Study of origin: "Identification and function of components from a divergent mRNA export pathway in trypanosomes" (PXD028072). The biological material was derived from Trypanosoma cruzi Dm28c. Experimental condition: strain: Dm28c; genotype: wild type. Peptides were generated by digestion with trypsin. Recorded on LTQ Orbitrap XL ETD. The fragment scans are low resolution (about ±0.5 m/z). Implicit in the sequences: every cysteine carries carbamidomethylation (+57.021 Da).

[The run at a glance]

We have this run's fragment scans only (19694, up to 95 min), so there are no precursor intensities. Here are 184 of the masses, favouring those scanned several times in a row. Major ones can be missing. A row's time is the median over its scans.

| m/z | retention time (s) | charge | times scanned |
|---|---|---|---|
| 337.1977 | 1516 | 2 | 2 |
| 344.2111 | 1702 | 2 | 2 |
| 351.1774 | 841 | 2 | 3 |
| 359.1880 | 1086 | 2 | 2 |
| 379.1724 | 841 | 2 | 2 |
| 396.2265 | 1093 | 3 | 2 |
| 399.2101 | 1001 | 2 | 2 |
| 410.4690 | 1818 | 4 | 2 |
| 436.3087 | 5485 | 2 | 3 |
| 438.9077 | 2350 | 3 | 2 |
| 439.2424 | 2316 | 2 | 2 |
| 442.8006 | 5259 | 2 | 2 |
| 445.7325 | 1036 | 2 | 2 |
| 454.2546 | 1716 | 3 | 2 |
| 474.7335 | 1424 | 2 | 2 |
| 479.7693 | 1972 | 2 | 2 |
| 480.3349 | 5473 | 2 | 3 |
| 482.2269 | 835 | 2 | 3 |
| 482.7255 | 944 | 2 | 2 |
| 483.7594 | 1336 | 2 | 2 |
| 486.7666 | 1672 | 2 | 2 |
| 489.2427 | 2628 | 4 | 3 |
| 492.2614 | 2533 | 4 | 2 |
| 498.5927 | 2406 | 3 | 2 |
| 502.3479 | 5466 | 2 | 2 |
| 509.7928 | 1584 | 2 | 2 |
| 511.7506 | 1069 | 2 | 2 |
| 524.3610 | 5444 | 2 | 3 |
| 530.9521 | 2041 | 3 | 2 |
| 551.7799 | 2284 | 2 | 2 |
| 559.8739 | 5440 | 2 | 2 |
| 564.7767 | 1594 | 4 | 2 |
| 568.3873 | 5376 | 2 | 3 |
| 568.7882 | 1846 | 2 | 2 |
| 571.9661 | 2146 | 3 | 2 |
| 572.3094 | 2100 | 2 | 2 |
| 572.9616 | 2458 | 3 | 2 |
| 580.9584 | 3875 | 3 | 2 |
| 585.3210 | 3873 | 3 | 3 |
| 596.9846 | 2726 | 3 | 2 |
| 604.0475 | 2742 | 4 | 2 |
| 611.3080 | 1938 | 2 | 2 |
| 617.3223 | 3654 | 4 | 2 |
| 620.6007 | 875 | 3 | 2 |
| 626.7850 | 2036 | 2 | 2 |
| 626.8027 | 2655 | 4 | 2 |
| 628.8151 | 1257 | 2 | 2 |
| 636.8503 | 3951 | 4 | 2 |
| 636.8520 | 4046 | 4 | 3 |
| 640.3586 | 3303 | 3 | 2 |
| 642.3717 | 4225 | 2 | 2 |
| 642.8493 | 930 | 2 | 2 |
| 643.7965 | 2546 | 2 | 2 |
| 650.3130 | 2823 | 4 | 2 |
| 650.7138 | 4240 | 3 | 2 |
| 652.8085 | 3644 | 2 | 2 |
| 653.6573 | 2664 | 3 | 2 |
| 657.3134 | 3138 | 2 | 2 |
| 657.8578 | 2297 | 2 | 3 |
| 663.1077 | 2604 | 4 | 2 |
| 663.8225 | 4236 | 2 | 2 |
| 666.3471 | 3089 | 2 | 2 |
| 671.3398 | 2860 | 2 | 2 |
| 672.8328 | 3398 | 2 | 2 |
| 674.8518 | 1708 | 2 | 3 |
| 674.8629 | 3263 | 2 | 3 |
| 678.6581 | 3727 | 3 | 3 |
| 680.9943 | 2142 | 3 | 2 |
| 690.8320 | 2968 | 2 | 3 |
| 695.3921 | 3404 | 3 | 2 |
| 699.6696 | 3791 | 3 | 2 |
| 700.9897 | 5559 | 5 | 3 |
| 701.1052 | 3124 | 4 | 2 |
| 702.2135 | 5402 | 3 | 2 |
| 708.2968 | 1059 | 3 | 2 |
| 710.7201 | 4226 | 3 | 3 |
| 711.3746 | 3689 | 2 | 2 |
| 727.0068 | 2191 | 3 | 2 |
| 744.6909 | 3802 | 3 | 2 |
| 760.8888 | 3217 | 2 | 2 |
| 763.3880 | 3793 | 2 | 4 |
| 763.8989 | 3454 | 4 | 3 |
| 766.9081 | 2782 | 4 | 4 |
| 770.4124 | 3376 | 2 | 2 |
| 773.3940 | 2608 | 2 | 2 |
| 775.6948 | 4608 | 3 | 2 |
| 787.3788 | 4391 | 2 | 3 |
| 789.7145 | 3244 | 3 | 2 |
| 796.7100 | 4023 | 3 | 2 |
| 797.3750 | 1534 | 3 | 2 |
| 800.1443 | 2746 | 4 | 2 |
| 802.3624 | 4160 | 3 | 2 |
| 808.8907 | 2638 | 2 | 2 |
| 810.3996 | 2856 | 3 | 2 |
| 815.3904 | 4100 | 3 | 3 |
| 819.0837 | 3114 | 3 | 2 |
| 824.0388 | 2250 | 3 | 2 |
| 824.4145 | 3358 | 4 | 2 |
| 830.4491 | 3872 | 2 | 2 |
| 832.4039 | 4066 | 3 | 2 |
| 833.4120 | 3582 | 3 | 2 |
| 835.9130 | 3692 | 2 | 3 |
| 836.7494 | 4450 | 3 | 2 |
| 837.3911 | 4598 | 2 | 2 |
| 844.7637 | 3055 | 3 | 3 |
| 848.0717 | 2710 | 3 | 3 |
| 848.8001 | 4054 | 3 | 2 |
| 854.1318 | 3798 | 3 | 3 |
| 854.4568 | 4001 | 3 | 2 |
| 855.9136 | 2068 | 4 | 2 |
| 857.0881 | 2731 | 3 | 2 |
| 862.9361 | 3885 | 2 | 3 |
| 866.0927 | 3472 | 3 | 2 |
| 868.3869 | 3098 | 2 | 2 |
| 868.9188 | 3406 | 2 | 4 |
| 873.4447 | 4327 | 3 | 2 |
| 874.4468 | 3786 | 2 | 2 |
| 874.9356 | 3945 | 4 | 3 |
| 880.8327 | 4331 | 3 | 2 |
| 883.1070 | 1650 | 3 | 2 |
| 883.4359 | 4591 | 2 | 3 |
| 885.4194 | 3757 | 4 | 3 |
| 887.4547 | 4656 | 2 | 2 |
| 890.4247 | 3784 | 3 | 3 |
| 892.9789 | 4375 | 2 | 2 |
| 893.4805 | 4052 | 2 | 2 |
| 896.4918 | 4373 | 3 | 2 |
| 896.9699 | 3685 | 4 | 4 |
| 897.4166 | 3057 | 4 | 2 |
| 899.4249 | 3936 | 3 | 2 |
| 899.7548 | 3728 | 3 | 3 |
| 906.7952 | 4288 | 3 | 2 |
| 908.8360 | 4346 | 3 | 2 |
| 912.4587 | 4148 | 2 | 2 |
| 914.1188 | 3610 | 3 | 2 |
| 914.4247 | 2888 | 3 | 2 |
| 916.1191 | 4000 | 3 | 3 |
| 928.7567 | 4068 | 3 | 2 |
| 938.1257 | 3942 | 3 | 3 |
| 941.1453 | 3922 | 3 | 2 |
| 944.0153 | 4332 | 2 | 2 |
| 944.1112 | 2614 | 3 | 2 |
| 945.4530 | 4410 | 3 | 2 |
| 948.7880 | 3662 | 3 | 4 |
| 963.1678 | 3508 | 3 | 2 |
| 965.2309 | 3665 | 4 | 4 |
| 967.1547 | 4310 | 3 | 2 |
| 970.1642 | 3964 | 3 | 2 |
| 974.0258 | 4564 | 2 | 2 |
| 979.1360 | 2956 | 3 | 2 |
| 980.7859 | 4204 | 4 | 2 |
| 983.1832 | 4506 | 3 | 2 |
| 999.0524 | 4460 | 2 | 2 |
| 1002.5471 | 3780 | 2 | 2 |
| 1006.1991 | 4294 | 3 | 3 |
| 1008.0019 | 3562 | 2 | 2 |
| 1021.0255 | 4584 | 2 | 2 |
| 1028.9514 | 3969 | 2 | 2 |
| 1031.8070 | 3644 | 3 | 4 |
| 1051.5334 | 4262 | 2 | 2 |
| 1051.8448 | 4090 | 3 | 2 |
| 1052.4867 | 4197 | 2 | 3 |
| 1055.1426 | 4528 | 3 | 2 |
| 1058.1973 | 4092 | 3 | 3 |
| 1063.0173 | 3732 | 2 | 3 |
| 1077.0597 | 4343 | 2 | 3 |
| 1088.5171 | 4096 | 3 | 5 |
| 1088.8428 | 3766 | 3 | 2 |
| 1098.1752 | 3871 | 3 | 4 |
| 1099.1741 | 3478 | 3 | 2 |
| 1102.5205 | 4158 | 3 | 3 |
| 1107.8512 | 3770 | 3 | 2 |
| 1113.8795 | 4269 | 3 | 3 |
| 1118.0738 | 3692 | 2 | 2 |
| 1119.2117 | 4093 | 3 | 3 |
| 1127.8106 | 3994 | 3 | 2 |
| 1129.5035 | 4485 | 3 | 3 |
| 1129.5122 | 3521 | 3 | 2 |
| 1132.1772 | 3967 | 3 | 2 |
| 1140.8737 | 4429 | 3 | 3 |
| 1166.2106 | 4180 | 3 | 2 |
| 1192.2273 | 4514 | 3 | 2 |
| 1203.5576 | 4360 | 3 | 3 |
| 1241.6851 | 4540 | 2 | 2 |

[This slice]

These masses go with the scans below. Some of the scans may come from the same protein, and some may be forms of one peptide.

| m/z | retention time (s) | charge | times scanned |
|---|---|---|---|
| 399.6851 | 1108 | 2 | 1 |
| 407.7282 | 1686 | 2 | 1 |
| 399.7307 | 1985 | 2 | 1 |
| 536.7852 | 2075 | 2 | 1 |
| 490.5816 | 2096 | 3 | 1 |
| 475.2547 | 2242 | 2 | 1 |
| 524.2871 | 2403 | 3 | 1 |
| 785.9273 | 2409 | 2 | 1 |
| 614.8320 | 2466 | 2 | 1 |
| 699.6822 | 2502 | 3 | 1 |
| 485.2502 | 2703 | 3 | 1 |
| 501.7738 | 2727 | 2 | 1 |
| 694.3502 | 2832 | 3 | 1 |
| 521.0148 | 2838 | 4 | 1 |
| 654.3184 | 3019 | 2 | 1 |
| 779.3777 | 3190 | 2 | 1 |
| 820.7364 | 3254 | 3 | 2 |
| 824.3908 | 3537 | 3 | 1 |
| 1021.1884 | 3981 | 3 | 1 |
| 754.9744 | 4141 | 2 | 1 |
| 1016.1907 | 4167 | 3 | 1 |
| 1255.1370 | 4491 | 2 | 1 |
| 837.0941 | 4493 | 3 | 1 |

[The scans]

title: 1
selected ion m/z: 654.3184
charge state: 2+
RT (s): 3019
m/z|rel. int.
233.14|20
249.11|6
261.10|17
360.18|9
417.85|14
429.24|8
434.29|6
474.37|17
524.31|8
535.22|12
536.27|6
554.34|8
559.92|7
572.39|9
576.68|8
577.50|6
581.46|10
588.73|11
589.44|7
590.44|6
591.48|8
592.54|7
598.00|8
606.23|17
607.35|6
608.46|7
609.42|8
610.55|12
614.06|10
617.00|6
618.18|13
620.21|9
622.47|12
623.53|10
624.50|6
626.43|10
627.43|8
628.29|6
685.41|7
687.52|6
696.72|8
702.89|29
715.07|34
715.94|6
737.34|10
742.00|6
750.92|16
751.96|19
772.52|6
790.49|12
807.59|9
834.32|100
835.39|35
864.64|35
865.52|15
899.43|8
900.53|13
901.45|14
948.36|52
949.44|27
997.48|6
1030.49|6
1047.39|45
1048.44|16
Peak annotations:
- y4, 434.29
- y5 +T, 535.22
- y6 +A, 606.23
- y7 +M, 737.34
- y8 +P, 834.32
- y8++, 417.85
- y9 +N, 948.36
- y10 +V, 1047.39
- y10++, 524.31
- b2 +LF, 261.10
- b3 +V, 360.18
- b4 +N, 474.37
- y10-NH3, 1030.49
- b5-NH3, 554.34
- b6-NH3, 685.41
- a2, 233.14
- y6 M+1, 607.35
- y8 M+1, 835.39
- y9 M+1, 949.44
- y10 M+1, 1048.44
Call: LFVNPMATS[Formyl]DGK
Assignment confidence: leaning
Alternative assignments: LFVNPMAT[Formyl]SDGK (doubtful)
The site of the modification is ambiguous.

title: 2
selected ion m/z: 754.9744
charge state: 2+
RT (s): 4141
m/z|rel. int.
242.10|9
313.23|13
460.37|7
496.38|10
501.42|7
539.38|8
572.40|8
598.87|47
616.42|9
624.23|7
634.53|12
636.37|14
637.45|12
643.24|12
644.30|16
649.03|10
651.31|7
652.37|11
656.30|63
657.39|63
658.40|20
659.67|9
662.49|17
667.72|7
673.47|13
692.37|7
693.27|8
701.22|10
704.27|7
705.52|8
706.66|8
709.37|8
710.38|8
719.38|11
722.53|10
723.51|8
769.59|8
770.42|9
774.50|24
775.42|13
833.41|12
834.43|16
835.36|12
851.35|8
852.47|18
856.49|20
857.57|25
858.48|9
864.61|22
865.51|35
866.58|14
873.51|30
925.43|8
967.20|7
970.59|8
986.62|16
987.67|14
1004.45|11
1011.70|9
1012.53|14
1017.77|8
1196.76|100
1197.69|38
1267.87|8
Peak annotations:
- y5, 501.42
- y6 +A, 572.40
- y7 +T, 673.47
- y8 +T, 774.50
- y9 +V, 873.51
- y10 +L, 986.62
- y12 +PI, 1196.76
- y12++, 598.87
- y13 +A, 1267.87
- y13++, 634.53
- y15++ +AA, 705.52
- b3 +VAA, 242.10
- b4 +A, 313.23
- b7 +PIL, 636.37
- y9-NH3, 856.49
- y8 M+1, 775.42
- y12 M+1, 1197.69
Call: VAAAPILVTTAALLGK
Assignment confidence: confident

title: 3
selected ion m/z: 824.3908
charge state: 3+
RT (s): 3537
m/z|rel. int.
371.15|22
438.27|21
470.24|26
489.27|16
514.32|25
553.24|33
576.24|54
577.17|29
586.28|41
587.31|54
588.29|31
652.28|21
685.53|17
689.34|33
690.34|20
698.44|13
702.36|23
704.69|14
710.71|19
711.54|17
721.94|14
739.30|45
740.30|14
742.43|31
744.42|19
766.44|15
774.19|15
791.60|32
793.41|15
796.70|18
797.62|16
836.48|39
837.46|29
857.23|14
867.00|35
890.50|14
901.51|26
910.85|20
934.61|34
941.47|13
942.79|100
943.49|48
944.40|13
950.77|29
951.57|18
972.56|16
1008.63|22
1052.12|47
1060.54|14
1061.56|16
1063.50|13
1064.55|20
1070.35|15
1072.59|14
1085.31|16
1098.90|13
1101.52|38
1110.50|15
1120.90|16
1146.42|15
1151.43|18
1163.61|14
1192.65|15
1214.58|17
Peak annotations:
- y3 +YQK, 438.27
- y4 +D, 553.24
- y5 +V, 652.28
- y6 +S, 739.30
- y9 +DQQ, 1110.50
- y15++, 942.79
- y17++ +SM, 1052.12
- b6, 587.31
- b9 +PCQ, 972.56
- b11 +EL, 1214.58
- b15++, 867.00
- b19++, 1098.90
- b16-H2O++, 901.51
- y16++ or b18-H2O++, 1008.63
- b10 or y18++, 1101.52
- y6 M+1, 740.30
Call: VAVVSMPCQELFDQQSVDYQK
Assignment confidence: confident

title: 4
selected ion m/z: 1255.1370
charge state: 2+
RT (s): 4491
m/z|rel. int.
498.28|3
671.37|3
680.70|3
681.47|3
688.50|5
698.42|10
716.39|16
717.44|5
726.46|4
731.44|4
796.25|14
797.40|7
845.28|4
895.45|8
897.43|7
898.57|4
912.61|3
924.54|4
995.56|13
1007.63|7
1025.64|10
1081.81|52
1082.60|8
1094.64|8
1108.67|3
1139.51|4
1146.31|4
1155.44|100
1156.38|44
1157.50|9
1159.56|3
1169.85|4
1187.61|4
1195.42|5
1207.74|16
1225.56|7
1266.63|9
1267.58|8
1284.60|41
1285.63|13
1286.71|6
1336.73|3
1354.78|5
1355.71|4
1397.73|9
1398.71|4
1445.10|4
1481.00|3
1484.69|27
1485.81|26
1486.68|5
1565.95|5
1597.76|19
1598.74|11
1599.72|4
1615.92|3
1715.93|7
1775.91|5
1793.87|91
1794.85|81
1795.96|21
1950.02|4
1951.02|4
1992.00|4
Peak annotations:
- y6, 796.25
- y7 +V, 895.45
- y9 +PY, 1155.44
- y10 +E, 1284.60
- y11 +I, 1397.73
- y12 +S, 1484.69
- y13 +L, 1597.76
- y15 +PV, 1793.87
- y15++, 897.43
- y17 +GV, 1950.02
- y19++ +PD, 1081.81
- b7, 716.39
- b9 +PV, 912.61
- b10 +L, 1025.64
- b12 +SI, 1225.56
- b13 +E, 1354.78
- y10-H2O, 1266.63
- y15-H2O, 1775.91
- b7-H2O, 698.42
- b10-H2O, 1007.63
- b11-H2O, 1094.64
- b12-H2O, 1207.74
- b13-H2O, 1336.73
- a7, 688.50
- b7 M+1, 717.44
- y6 M+1, 797.40
- y9 M+1, 1156.38
- y10 M+1, 1285.63
- b13 M+1, 1355.71
- y11 M+1, 1398.71
- y12 M+1, 1485.81
- y13 M+1, 1598.74
- y15 M+1, 1794.85
- y17 M+1, 1951.02
Call: TVFPDGVPVLSIEPYVNYGWEK
Assignment confidence: fairly confident

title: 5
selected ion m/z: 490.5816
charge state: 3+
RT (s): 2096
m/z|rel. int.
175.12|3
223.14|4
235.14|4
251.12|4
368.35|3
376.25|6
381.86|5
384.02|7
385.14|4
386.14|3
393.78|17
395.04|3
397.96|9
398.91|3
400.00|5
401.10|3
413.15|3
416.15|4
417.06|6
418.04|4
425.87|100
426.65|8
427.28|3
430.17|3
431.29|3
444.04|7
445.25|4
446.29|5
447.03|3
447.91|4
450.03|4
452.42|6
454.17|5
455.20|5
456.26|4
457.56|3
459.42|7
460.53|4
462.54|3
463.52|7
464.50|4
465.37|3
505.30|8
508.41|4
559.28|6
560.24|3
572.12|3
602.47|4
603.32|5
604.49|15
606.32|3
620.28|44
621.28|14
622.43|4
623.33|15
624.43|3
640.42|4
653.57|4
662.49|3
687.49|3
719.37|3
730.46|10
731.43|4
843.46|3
Peak annotations:
- y4, 508.41
- y5 +D, 623.33
- y7++ +VK, 425.87
- y10++ +NKD, 604.49
- b4, 505.30
- b5 +D, 620.28
- b6 +V, 719.37
- a2, 235.14
- b5 M+1, 621.28
- y5 M+1, 624.43
Call: DFNKDVKDM[Oxidation]LTK
Assignment confidence: confident

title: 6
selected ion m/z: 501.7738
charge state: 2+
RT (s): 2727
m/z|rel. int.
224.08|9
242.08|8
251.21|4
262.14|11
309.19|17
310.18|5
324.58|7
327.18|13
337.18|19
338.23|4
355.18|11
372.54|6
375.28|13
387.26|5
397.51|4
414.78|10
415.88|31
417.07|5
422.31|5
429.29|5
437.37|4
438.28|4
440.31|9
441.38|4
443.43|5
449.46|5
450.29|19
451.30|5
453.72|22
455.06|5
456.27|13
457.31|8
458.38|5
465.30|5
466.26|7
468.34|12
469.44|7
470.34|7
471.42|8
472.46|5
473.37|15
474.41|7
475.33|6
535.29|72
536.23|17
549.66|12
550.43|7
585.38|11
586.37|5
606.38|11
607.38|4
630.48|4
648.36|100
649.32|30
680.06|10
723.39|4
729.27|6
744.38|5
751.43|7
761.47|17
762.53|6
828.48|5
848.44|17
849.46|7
Peak annotations:
- y2 +SR, 262.14
- y3 +L, 375.28
- y4 +C, 535.29
- y5 +I, 648.36
- y6 +I, 761.47
- y7 +S, 848.44
- y8++ +P, 473.37
- b3 +GPS, 242.08
- b4 +I, 355.18
- b5 +I, 468.34
- b8 +CLS, 828.48
- y6-NH3, 744.38
- y7-H2O++, 415.88
- b3-H2O, 224.08
- b4-H2O, 337.18
- b5-H2O, 450.29
- b7-H2O, 723.39
- a4, 327.18
- a5, 440.31
- b5-H2O M+1, 451.30
- y4 M+1, 536.23
- y5 M+1, 649.32
- y6 M+1, 762.53
- y7 M+1, 849.46
Call: GPSIICLSR
Assignment confidence: confident

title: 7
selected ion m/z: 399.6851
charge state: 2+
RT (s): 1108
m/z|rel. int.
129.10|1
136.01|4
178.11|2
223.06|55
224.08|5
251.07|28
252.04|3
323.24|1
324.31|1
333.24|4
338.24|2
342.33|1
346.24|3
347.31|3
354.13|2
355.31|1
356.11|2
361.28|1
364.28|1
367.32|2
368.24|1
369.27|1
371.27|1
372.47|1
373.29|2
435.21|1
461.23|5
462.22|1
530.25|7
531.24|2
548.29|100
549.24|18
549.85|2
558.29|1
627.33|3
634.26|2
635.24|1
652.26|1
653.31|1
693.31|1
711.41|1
Peak annotations:
- y3 +AQK, 346.24
- y4 +D, 461.23
- y5 +S, 548.29
- b2 +SY, 251.07
- b3 +S, 338.24
- y5-H2O, 530.25
- y6-H2O++, 347.31
- a2, 223.06
- imm(Y), 136.01
- y4 M+1, 462.22
- y5 M+1, 549.24
Call: SYSDAQK
Assignment confidence: confident

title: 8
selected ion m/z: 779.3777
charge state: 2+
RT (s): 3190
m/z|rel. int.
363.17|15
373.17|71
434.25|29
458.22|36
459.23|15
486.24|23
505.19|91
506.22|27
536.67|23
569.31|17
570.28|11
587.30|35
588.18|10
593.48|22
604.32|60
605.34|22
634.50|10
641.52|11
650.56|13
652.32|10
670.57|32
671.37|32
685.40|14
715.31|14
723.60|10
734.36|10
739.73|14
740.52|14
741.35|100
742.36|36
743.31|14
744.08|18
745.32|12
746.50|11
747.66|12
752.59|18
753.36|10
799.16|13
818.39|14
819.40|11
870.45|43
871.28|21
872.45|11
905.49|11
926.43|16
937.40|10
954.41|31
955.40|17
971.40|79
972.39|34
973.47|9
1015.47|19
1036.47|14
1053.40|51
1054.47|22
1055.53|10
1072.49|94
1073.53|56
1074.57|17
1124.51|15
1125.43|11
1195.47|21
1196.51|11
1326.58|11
Peak annotations:
- y3 +MGR, 363.17
- y4 +A, 434.25
- y5 +A, 505.19
- y6 +V, 604.32
- y7 +H, 741.35
- y8 +E, 870.45
- y9 +T, 971.40
- y10 +T, 1072.49
- y11++ +I, 593.48
- y12++ +N, 650.56
- b3 +[Gln->pyro-Glu]-QFN, 373.17
- b4 +I, 486.24
- b5 +T, 587.30
- b8 +TEH, 954.41
- b9 +V, 1053.40
- b10 +A, 1124.51
- b11 +A, 1195.47
- b12 +M, 1326.58
- b5-H2O, 569.31
- b8-NH3, 937.40
- b9-NH3, 1036.47
- a4, 458.22
- a8, 926.43
- y5 M+1, 506.22
- b5 M+1, 588.18
- y6 M+1, 605.34
- y7 M+1, 742.36
- y8 M+1, 871.28
- b8 M+1, 955.40
- y9 M+1, 972.39
- y10 M+1, 1073.53
- b10 M+1, 1125.43
- b11 M+1, 1196.51
Call: [Gln->pyro-Glu]-QFNITTEHVAAMGR
Assignment confidence: confident

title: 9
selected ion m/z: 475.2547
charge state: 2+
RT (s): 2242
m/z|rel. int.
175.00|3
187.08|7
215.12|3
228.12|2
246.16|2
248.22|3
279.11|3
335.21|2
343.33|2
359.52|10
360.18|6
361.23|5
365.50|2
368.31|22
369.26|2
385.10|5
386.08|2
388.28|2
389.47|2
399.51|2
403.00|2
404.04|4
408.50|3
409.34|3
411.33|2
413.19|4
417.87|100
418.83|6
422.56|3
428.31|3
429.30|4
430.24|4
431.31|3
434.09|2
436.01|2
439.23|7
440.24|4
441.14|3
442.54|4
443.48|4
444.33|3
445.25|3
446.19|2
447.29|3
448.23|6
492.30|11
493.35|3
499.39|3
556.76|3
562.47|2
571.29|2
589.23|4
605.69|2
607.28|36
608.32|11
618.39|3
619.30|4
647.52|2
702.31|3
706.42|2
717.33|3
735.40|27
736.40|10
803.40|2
Peak annotations:
- y2 +TK, 248.22
- y3 +L, 361.23
- y4 +M, 492.30
- y5 +D, 607.28
- y6 +K, 735.40
- y6++, 368.31
- y7++ +V, 417.87
- b2 +DV, 215.12
- b5 +KDM, 589.23
- b6 +L, 702.31
- b7 +T, 803.40
- b5-H2O, 571.29
- a2, 187.08
- a4, 430.24
- y4 M+1, 493.35
- y5 M+1, 608.32
- y6 M+1, 736.40
Call: DVKDMLTK
Assignment confidence: confident

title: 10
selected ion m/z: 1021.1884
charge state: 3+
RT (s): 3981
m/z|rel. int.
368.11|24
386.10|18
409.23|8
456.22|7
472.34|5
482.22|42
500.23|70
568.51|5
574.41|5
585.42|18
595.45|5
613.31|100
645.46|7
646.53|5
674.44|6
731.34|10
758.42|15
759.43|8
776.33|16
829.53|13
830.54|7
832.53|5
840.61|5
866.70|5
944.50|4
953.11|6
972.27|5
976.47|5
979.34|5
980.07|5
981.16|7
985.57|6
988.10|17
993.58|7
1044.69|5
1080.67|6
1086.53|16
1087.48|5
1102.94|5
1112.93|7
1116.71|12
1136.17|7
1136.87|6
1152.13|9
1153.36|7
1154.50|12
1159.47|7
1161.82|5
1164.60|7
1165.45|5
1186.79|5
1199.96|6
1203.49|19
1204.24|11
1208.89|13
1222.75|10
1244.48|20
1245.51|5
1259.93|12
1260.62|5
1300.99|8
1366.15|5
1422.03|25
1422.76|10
Peak annotations:
- y5, 574.41
- y6 +A, 645.46
- y7 +L, 758.42
- y8 +A, 829.53
- y10 +AW, 1086.53
- y22++, 1203.49
- y23++ +L, 1259.93
- b18++, 988.10
- b20++ +AW, 1116.71
- b21++ +A, 1152.13
- b22++ +L, 1208.89
- y12 or b23++, 1244.48
- y26++ or b26++, 1422.03
- y7 M+1, 759.43
- y8 M+1, 830.54
- y10 M+1, 1087.48
Call: AM[Oxidation]PNLLVFRPSDQTETSAAWALALENAK at M+1
Assignment confidence: fairly confident

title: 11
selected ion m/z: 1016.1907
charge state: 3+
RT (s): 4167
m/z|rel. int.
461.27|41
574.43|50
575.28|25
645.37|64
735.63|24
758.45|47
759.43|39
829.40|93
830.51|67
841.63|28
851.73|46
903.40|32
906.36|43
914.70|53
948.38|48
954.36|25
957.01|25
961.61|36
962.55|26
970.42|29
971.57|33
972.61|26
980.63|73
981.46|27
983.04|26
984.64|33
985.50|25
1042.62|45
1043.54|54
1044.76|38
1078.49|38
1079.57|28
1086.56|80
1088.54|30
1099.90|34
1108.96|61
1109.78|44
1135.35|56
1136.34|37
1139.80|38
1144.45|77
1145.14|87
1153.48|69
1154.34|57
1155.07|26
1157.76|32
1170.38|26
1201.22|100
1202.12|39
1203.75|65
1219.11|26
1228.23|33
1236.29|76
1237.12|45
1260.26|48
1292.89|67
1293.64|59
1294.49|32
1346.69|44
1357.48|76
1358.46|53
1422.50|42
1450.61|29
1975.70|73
Peak annotations:
- y4, 461.27
- y5 +L, 574.43
- y6 +A, 645.37
- y7 +L, 758.45
- y8 +A, 829.40
- y10 +AW, 1086.56
- y11 +A, 1157.76
- y18++, 954.36
- y22++, 1203.75
- y23++ +L, 1260.26
- y26++ +PNL, 1422.50
- b9, 1042.62
- b13++, 735.63
- b18++, 980.63
- b20++ +AW, 1108.96
- b21++ +A, 1144.45
- b22++ +L, 1201.22
- b24++ +AL, 1293.64
- b27++ +ENA, 1450.61
- y5 M+1, 575.28
Call: AMPNLLVFRPSDQ[Deamidated]TETSAAWALALENAK at M+1
Assignment confidence: tentative
Alternative assignments: AMPNLLVFRPSDQTETSAAWALALENAK at M+2 (doubtful); AMPN[Deamidated]LLVFRPSDQTETSAAWALALENAK at M+1 (doubtful)
The extra dalton could be deamidation or an isotope peak.

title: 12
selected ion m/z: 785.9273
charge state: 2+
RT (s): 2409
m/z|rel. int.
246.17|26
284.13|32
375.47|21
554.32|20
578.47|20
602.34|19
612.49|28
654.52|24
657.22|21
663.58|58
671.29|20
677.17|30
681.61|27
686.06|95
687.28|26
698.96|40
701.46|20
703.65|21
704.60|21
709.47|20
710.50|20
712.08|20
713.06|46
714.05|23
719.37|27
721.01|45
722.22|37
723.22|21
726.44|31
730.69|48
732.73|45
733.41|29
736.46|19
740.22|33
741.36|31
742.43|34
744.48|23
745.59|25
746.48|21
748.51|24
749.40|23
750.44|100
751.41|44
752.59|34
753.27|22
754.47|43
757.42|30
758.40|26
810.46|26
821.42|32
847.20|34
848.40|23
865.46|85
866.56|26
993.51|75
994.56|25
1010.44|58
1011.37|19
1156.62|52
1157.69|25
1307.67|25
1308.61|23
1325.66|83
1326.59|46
Peak annotations:
- y2 +VK, 246.17
- y6, 750.44
- y7 +D, 865.46
- y8 +K, 993.51
- y9 +Y, 1156.62
- y11++ +TL, 686.06
- y12++ +L, 742.43
- b7, 821.42
- b11, 1325.66
- b11++, 663.58
- b12++ +V, 713.06
- b3-H2O, 284.13
- b11-H2O, 1307.67
- y6-NH3 or y12-H2O++, 733.41
- y6 M+1, 751.41
- y7 M+1, 866.56
- y8 M+1, 994.56
- y9 M+1, 1157.69
- b11 M+1, 1326.59
Call: SLTLYKDFNKDVK
Assignment confidence: confident

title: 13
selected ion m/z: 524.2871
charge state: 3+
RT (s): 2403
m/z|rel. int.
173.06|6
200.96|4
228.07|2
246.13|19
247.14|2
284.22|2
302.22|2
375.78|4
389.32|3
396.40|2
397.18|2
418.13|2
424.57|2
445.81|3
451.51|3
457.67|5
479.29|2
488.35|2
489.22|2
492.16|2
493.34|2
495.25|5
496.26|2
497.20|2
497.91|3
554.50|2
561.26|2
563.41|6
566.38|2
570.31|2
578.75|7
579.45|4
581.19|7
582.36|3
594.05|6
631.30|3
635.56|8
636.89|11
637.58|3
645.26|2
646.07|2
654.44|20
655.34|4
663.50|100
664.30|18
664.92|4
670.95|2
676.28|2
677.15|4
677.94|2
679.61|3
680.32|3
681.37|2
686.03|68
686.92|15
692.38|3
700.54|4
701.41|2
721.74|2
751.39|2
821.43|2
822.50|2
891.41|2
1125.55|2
Same neutral mass as scan 12, at another charge and at about the same time. Recurring here: that scan's b7, b11++, y2 and y11++.
Peak annotations:
- y2 +VK, 246.13
- y6++, 375.78
- y9++ +YKD, 578.75
- y10++ +L, 635.56
- y11++ +T, 686.03
- b2 +SL, 200.96
- b7, 821.43
- b11++, 663.50
- b3-H2O, 284.22
- b4-H2O, 397.18
- b11-H2O++, 654.44
- a2, 173.06
Call: SLTLYKDFNKDVK
Assignment confidence: confident

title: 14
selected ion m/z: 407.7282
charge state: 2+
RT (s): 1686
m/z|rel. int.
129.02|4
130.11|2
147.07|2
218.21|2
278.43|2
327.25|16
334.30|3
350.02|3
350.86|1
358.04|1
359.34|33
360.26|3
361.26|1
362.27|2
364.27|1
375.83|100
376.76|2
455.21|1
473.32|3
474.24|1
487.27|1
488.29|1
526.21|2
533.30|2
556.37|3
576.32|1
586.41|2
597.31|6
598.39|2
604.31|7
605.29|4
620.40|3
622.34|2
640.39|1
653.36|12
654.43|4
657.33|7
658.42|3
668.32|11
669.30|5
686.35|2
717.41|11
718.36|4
Peak annotations:
- y1 +K, 147.07
- y2 +A, 218.21
- y5 +LAA, 473.32
- y6 +M[Oxidation], 620.40
- y7 +P, 717.41
- y7++, 359.34
- b5, 526.21
- b6 +A, 597.31
- b7 +A, 668.32
- y1-H2O, 129.02
- y5 M+1, 474.24
- b6 M+1, 598.39
- b7 M+1, 669.30
- y7 M+1, 718.36
Call: PPM[Oxidation]LAAAK
Assignment confidence: confident

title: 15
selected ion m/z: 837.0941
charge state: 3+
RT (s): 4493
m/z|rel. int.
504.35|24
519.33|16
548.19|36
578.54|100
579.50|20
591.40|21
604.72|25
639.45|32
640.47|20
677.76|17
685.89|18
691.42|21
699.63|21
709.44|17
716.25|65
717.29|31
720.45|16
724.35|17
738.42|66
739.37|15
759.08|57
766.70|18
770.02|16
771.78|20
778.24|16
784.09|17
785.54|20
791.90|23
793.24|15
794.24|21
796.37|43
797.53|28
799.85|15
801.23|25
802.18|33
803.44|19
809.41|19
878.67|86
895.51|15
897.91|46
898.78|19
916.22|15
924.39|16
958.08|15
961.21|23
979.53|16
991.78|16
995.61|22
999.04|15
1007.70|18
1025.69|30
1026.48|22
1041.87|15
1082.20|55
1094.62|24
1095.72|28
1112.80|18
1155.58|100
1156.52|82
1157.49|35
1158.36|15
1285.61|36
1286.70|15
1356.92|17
Same neutral mass as scan 4, at another charge and at about the same time. Shared peaks include that scan's b7, b10, y6, y7, y9 and y15++.
Peak annotations:
- y4, 519.33
- y6 +NY, 796.37
- y7 +V, 895.51
- y9 +PY, 1155.58
- y9++, 578.54
- y11++ +IE, 699.63
- y15++, 897.91
- b7, 716.25
- b10 +PVL, 1025.69
- b11 +S, 1112.80
- b11-H2O, 1094.62
- b7 M+1, 717.29
- y6 M+1, 797.53
- y9 M+1, 1156.52
Call: TVFPDGVPVLSIEPYVNYGWEK
Assignment confidence: fairly confident

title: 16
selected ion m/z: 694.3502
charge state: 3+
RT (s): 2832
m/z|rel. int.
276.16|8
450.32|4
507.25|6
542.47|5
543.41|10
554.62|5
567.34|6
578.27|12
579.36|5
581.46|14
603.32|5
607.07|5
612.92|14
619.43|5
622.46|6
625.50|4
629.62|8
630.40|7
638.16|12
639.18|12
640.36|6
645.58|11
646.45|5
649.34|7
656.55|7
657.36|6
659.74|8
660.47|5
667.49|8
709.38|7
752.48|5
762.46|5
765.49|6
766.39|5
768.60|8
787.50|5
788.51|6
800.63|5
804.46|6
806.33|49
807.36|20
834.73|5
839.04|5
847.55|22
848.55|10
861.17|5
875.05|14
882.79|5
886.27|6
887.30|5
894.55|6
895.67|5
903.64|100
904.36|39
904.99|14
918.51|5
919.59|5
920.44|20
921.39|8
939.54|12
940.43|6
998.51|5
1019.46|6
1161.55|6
Peak annotations:
- y5, 507.25
- y6 +A, 578.27
- y7 +M, 709.38
- y8 +P, 806.33
- y9 +N, 920.44
- y10 +V, 1019.46
- y16++, 875.05
- y17++ +G, 903.64
- b2 +FK, 276.16
- b10, 1161.55
- b10++, 581.46
- b11++ +N, 638.16
- b13++ +PM, 752.48
- b17++, 939.54
- y18+++ or b18+++, 645.58
- y6 M+1, 579.36
- y8 M+1, 807.36
- y9 M+1, 921.39
Call: FKGPEDKLFVNPMATSDGK
Assignment confidence: confident

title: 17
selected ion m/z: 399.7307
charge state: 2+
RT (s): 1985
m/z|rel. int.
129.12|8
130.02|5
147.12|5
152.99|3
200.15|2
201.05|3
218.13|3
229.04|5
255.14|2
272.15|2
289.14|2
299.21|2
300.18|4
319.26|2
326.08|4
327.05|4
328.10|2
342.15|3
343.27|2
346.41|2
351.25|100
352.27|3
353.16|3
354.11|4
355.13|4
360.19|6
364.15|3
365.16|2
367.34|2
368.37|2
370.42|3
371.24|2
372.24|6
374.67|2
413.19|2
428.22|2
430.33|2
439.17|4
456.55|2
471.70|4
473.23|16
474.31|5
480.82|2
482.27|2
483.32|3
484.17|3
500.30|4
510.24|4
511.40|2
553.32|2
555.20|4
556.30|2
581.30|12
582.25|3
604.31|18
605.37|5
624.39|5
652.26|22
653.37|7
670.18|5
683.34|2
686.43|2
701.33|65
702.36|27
Compared with scan 14, this peptide measures about 16.00 Da lighter. Shared peaks include that scan's y1, y2 and y5. Moved by the same mass: that scan's b5 to 510.24, b6 to 581.30, b7 to 652.26, y6 to 604.31, y7 to 701.33.
Peak annotations:
- y1 +K, 147.12
- y2 +A, 218.13
- y4 +AA, 360.19
- y5 +L, 473.23
- y6 +M, 604.31
- y7 +P, 701.33
- y7++, 351.25
- b3 +PPM, 326.08
- b4 +L, 439.17
- b5 +A, 510.24
- b6 +A, 581.30
- b7 +A, 652.26
- y1-H2O, 129.12
- y2-NH3, 201.05
- y3-NH3, 272.15
- a5, 482.27
- y5 M+1, 474.31
- b6 M+1, 582.25
- y6 M+1, 605.37
- b7 M+1, 653.37
- y7 M+1, 702.36
Call: PPMLAAAK
Assignment confidence: confident

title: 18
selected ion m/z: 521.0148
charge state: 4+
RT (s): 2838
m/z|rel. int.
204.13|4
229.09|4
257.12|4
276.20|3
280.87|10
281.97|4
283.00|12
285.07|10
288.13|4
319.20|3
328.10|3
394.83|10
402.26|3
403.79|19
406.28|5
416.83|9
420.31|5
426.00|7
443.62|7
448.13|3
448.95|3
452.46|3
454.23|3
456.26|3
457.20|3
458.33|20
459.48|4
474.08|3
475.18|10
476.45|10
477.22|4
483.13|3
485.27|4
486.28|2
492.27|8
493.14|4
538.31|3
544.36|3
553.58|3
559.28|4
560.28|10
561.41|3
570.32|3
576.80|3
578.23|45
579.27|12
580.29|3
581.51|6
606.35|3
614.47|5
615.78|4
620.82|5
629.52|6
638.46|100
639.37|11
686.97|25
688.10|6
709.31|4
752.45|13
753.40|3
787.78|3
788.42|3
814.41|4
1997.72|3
Same neutral mass as scan 16, in a different charge state and at about the same time. The peaks in common include scan 16's b2, b10++, b11++, b13++, y6 and y7.
Peak annotations:
- y2 +GK, 204.13
- y3 +D, 319.20
- y4 +S, 406.28
- y6 +AT, 578.23
- y7 +M, 709.31
- y8++ +P, 403.79
- b2 +FK, 276.20
- b5 +GPE, 559.28
- b10++, 581.51
- b11++ +N, 638.46
- b12++ +P, 686.97
- b13++ +M, 752.45
- b14++ +A, 787.78
- y6-H2O, 560.28
- y8-H2O++, 394.83
- b11-H2O++, 629.52
- b8++ or b12+++, 458.33
- y6-H2O M+1, 561.41
- y6 M+1, 579.27
Call: FKGPEDKLFVNPMATSDGK
Assignment confidence: confident

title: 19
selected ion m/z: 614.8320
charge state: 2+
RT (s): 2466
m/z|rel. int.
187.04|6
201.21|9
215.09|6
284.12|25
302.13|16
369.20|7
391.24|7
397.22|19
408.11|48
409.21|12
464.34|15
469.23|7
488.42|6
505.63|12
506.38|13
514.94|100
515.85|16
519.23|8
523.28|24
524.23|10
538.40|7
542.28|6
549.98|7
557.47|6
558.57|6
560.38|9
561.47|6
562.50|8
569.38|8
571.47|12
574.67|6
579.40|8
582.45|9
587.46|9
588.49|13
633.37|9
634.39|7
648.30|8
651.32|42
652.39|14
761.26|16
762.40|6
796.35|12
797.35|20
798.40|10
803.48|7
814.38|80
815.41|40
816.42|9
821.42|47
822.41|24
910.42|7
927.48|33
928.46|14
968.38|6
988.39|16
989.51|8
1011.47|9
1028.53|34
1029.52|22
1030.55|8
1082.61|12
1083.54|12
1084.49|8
Relative to scan 13, this peptide measures about 342.19 Da lighter. Shared peaks include scan 13's b2 and b7. Shifted by that mass, divided by the ion's charge: that scan's y10++ to 464.34 (y7++ here), y11++ to 514.94 (y8++ here).
Peak annotations:
- y3 +FNK, 408.11
- y4 +D, 523.28
- y5 +K, 651.32
- y6 +Y, 814.38
- y7 +L, 927.48
- y7++, 464.34
- y8 +T, 1028.53
- y8++, 514.94
- y9++ +L, 571.47
- b2 +SL, 201.21
- b3 +T, 302.13
- b7, 821.42
- b8 +F, 968.38
- b9 +N, 1082.61
- y3-NH3, 391.24
- y6-H2O, 796.35
- y6-NH3, 797.35
- y7-NH3, 910.42
- y8-NH3, 1011.47
- b3-H2O, 284.12
- b4-H2O, 397.22
- b5-H2O, 560.38
- b7-H2O, 803.48
- y3 M+1, 409.21
- y4 M+1, 524.23
- y5 M+1, 652.39
- y6-NH3 M+1, 798.40
- y6 M+1, 815.41
- b7 M+1, 822.41
- y7 M+1, 928.46
- y8 M+1, 1029.52
Call: SLTLYKDFNK
Assignment confidence: confident

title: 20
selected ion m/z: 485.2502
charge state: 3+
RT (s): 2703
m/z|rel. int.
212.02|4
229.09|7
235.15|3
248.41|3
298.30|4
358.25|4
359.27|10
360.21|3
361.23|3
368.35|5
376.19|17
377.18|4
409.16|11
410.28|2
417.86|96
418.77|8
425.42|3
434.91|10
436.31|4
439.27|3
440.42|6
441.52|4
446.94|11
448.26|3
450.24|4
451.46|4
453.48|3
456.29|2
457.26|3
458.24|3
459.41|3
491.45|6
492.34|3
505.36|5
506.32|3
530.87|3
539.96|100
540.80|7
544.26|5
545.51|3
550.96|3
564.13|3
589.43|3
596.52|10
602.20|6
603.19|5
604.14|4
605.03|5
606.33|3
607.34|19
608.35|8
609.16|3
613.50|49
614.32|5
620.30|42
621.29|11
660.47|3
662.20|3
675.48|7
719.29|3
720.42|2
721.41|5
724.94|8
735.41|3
Relative to scan 5, this peptide measures about 15.99 Da lighter. Recurring here: scan 5's b4, b5 and b6. Moved by the same mass, divided by the ion's charge: that scan's y5 to 607.34, y7++ to 417.86, y10++ to 596.52.
Peak annotations:
- y5, 607.34
- y6 +K, 735.41
- y7++ +V, 417.86
- y10++ +NKD, 596.52
- y11+++ +F, 446.94
- b4, 505.36
- b5 +D, 620.30
- b6 +V, 719.29
- y7-H2O++ or y7-NH3++, 409.16
- y5 M+1, 608.35
- b5 M+1, 621.29
Call: DFNKDVKDMLTK
Assignment confidence: confident

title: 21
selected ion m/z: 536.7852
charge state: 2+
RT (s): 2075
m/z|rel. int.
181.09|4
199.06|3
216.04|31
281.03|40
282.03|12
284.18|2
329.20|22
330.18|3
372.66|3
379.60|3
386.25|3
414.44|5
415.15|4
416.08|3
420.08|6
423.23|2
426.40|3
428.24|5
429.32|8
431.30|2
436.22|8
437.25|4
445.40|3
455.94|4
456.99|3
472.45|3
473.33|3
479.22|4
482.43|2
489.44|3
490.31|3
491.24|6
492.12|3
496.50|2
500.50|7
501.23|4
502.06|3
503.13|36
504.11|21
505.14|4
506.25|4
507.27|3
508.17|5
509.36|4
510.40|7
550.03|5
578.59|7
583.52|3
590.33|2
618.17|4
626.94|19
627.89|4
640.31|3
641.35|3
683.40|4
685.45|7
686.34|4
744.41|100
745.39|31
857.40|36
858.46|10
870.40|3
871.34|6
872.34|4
Peak annotations:
- y4, 420.08
- y7 +PLN, 744.41
- y8 +L, 857.40
- b2 +SQ, 216.04
- b3 +L, 329.20
- b2-NH3, 199.06
- y7 M+1, 745.39
- y8 M+1, 858.46
Call: SQLPLNDASK
Assignment confidence: fairly confident

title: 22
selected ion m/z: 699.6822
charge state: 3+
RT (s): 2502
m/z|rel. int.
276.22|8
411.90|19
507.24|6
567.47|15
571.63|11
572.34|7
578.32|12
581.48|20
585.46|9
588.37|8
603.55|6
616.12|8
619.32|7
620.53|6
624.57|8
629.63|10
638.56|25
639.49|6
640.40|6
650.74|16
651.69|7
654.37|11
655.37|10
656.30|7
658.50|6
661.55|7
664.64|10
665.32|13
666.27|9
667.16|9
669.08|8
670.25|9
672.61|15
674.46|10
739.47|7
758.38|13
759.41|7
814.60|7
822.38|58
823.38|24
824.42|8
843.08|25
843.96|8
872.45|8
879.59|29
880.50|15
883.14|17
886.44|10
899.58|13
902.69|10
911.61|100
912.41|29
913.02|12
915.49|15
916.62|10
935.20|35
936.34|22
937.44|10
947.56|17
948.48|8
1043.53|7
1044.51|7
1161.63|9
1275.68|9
Relative to scan 18, the neutral mass is about 15.99 Da heavier. Shared peaks include that scan's b2, b10++, b11++ and y6. Moved by the same mass, divided by the ion's charge: scan 18's y8++ to 411.90.
Peak annotations:
- y5, 507.24
- y6 +A, 578.32
- y8 +PM[Oxidation], 822.38
- y8++, 411.90
- y16++, 883.14
- y17++ +G, 911.61
- b2 +FK, 276.22
- b6, 674.46
- b8 +KL, 915.49
- b10 +FV, 1161.63
- b10++, 581.48
- b11 +N, 1275.68
- b11++, 638.56
- b17++, 947.56
- b10-H2O++, 572.34
- y8 M+1, 823.38
- b8 M+1, 916.62
Call: FKGPEDKLFVNPM[Oxidation]ATSDGK
Assignment confidence: confident

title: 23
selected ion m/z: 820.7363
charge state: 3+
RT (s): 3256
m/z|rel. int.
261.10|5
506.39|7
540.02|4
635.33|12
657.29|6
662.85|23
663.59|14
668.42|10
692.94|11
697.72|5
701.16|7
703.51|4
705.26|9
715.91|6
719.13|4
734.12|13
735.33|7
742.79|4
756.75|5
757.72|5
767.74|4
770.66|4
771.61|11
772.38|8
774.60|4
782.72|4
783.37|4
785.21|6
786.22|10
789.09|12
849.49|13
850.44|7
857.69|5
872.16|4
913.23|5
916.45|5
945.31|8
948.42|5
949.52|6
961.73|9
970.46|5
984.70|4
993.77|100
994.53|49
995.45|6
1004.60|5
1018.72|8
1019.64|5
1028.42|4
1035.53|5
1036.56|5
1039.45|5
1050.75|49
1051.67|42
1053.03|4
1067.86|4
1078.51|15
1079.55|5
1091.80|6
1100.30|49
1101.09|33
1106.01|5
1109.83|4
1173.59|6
Peak annotations:
- y5, 635.33
- y6 +V, 734.12
- y7 +D, 849.49
- y8 +V, 948.42
- y9 +S, 1035.53
- y14++, 785.21
- y17++ +M[Oxidation]AT, 945.31
- y18++ +P, 993.77
- y18+++, 662.85
- y19++ +N, 1050.75
- y20++ +V, 1100.30
- y21++ +F, 1173.59
- b2 +LF, 261.10
- b7, 789.09
- y7 M+1, 850.44
Call: LFVNPM[Oxidation]ATSDGKFSVDVEYAPR at M+1
Assignment confidence: confident

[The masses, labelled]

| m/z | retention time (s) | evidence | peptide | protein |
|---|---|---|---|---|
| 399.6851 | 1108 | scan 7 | SYSDAQK | Putative Mitochondrial outer membrane protein porin (A0A2V2VBP0) |
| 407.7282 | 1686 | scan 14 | PPM[Oxidation]LAAAK | Putative Mitochondrial outer membrane protein porin (A0A2V2VBP0) |
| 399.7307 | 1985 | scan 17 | PPMLAAAK | Putative Mitochondrial outer membrane protein porin (A0A2V2VBP0) |
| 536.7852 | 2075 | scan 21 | SQLPLNDASK | Transketolase (V5BF33) |
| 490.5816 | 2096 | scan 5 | DFNKDVKDM[Oxidation]LTK | Putative Mitochondrial outer membrane protein porin (A0A2V2VBP0) |
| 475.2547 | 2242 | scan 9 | DVKDMLTK | Putative Mitochondrial outer membrane protein porin (A0A2V2VBP0) |
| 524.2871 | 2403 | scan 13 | SLTLYKDFNKDVK | Putative Mitochondrial outer membrane protein porin (A0A2V2VBP0) |
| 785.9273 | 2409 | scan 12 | SLTLYKDFNKDVK | Putative Mitochondrial outer membrane protein porin (A0A2V2VBP0) |
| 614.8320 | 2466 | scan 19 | SLTLYKDFNK | Putative Mitochondrial outer membrane protein porin (A0A2V2VBP0) |
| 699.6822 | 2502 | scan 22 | FKGPEDKLFVNPM[Oxidation]ATSDGK | Putative Mitochondrial outer membrane protein porin (A0A2V2VBP0) |
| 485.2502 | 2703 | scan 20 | DFNKDVKDMLTK | Putative Mitochondrial outer membrane protein porin (A0A2V2VBP0) |
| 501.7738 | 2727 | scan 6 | GPSIICLSR | Transketolase (V5BF33) |
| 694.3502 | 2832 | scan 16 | FKGPEDKLFVNPMATSDGK | Putative Mitochondrial outer membrane protein porin (A0A2V2VBP0) |
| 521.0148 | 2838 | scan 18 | FKGPEDKLFVNPMATSDGK | Putative Mitochondrial outer membrane protein porin (A0A2V2VBP0) |
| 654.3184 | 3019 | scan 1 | LFVNPMATS[Formyl]DGK (site uncertain) | Putative Mitochondrial outer membrane protein porin (A0A2V2VBP0) |
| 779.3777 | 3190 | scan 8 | [Gln->pyro-Glu]-QFNITTEHVAAMGR | Transketolase (V5BF33) |
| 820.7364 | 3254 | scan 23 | LFVNPM[Oxidation]ATSDGKFSVDVEYAPR at M+1 | Putative Mitochondrial outer membrane protein porin (A0A2V2VBP0) |
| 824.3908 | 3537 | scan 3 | VAVVSMPCQELFDQQSVDYQK | Transketolase (V5BF33) |
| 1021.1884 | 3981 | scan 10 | AM[Oxidation]PNLLVFRPSDQTETSAAWALALENAK at M+1 | Transketolase (V5BF33) |
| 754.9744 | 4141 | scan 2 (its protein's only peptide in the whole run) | VAAAPILVTTAALLGK | RNA helicase (V5BRB4) (rests on one peptide) |
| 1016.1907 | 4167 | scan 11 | AMPNLLVFRPSDQ[Deamidated]TETSAAWALALENAK at M+1 (uncertain) | Transketolase (V5BF33) |
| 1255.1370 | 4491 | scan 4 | TVFPDGVPVLSIEPYVNYGWEK | Transketolase (V5BF33) |
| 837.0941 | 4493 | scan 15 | TVFPDGVPVLSIEPYVNYGWEK | Transketolase (V5BF33) |

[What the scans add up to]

- Scans 1, 5, 7, 9, 12, 13, 14, 16, 17, 18, 19, 20, 22 and 23: 9 peptides of Putative Mitochondrial outer membrane protein porin (C4B63_34g297, A0A2V2VBP0). These scans cover residues 2-34 and 41-69 of its 272 residues.
- Scans 3, 4, 6, 8, 10, 11, 15 and 21: 6 peptides of Transketolase (TCDM_07253, V5BF33). These scans cover residues 344-353, 486-522, 576-618 and 641-654 of its 672 residues.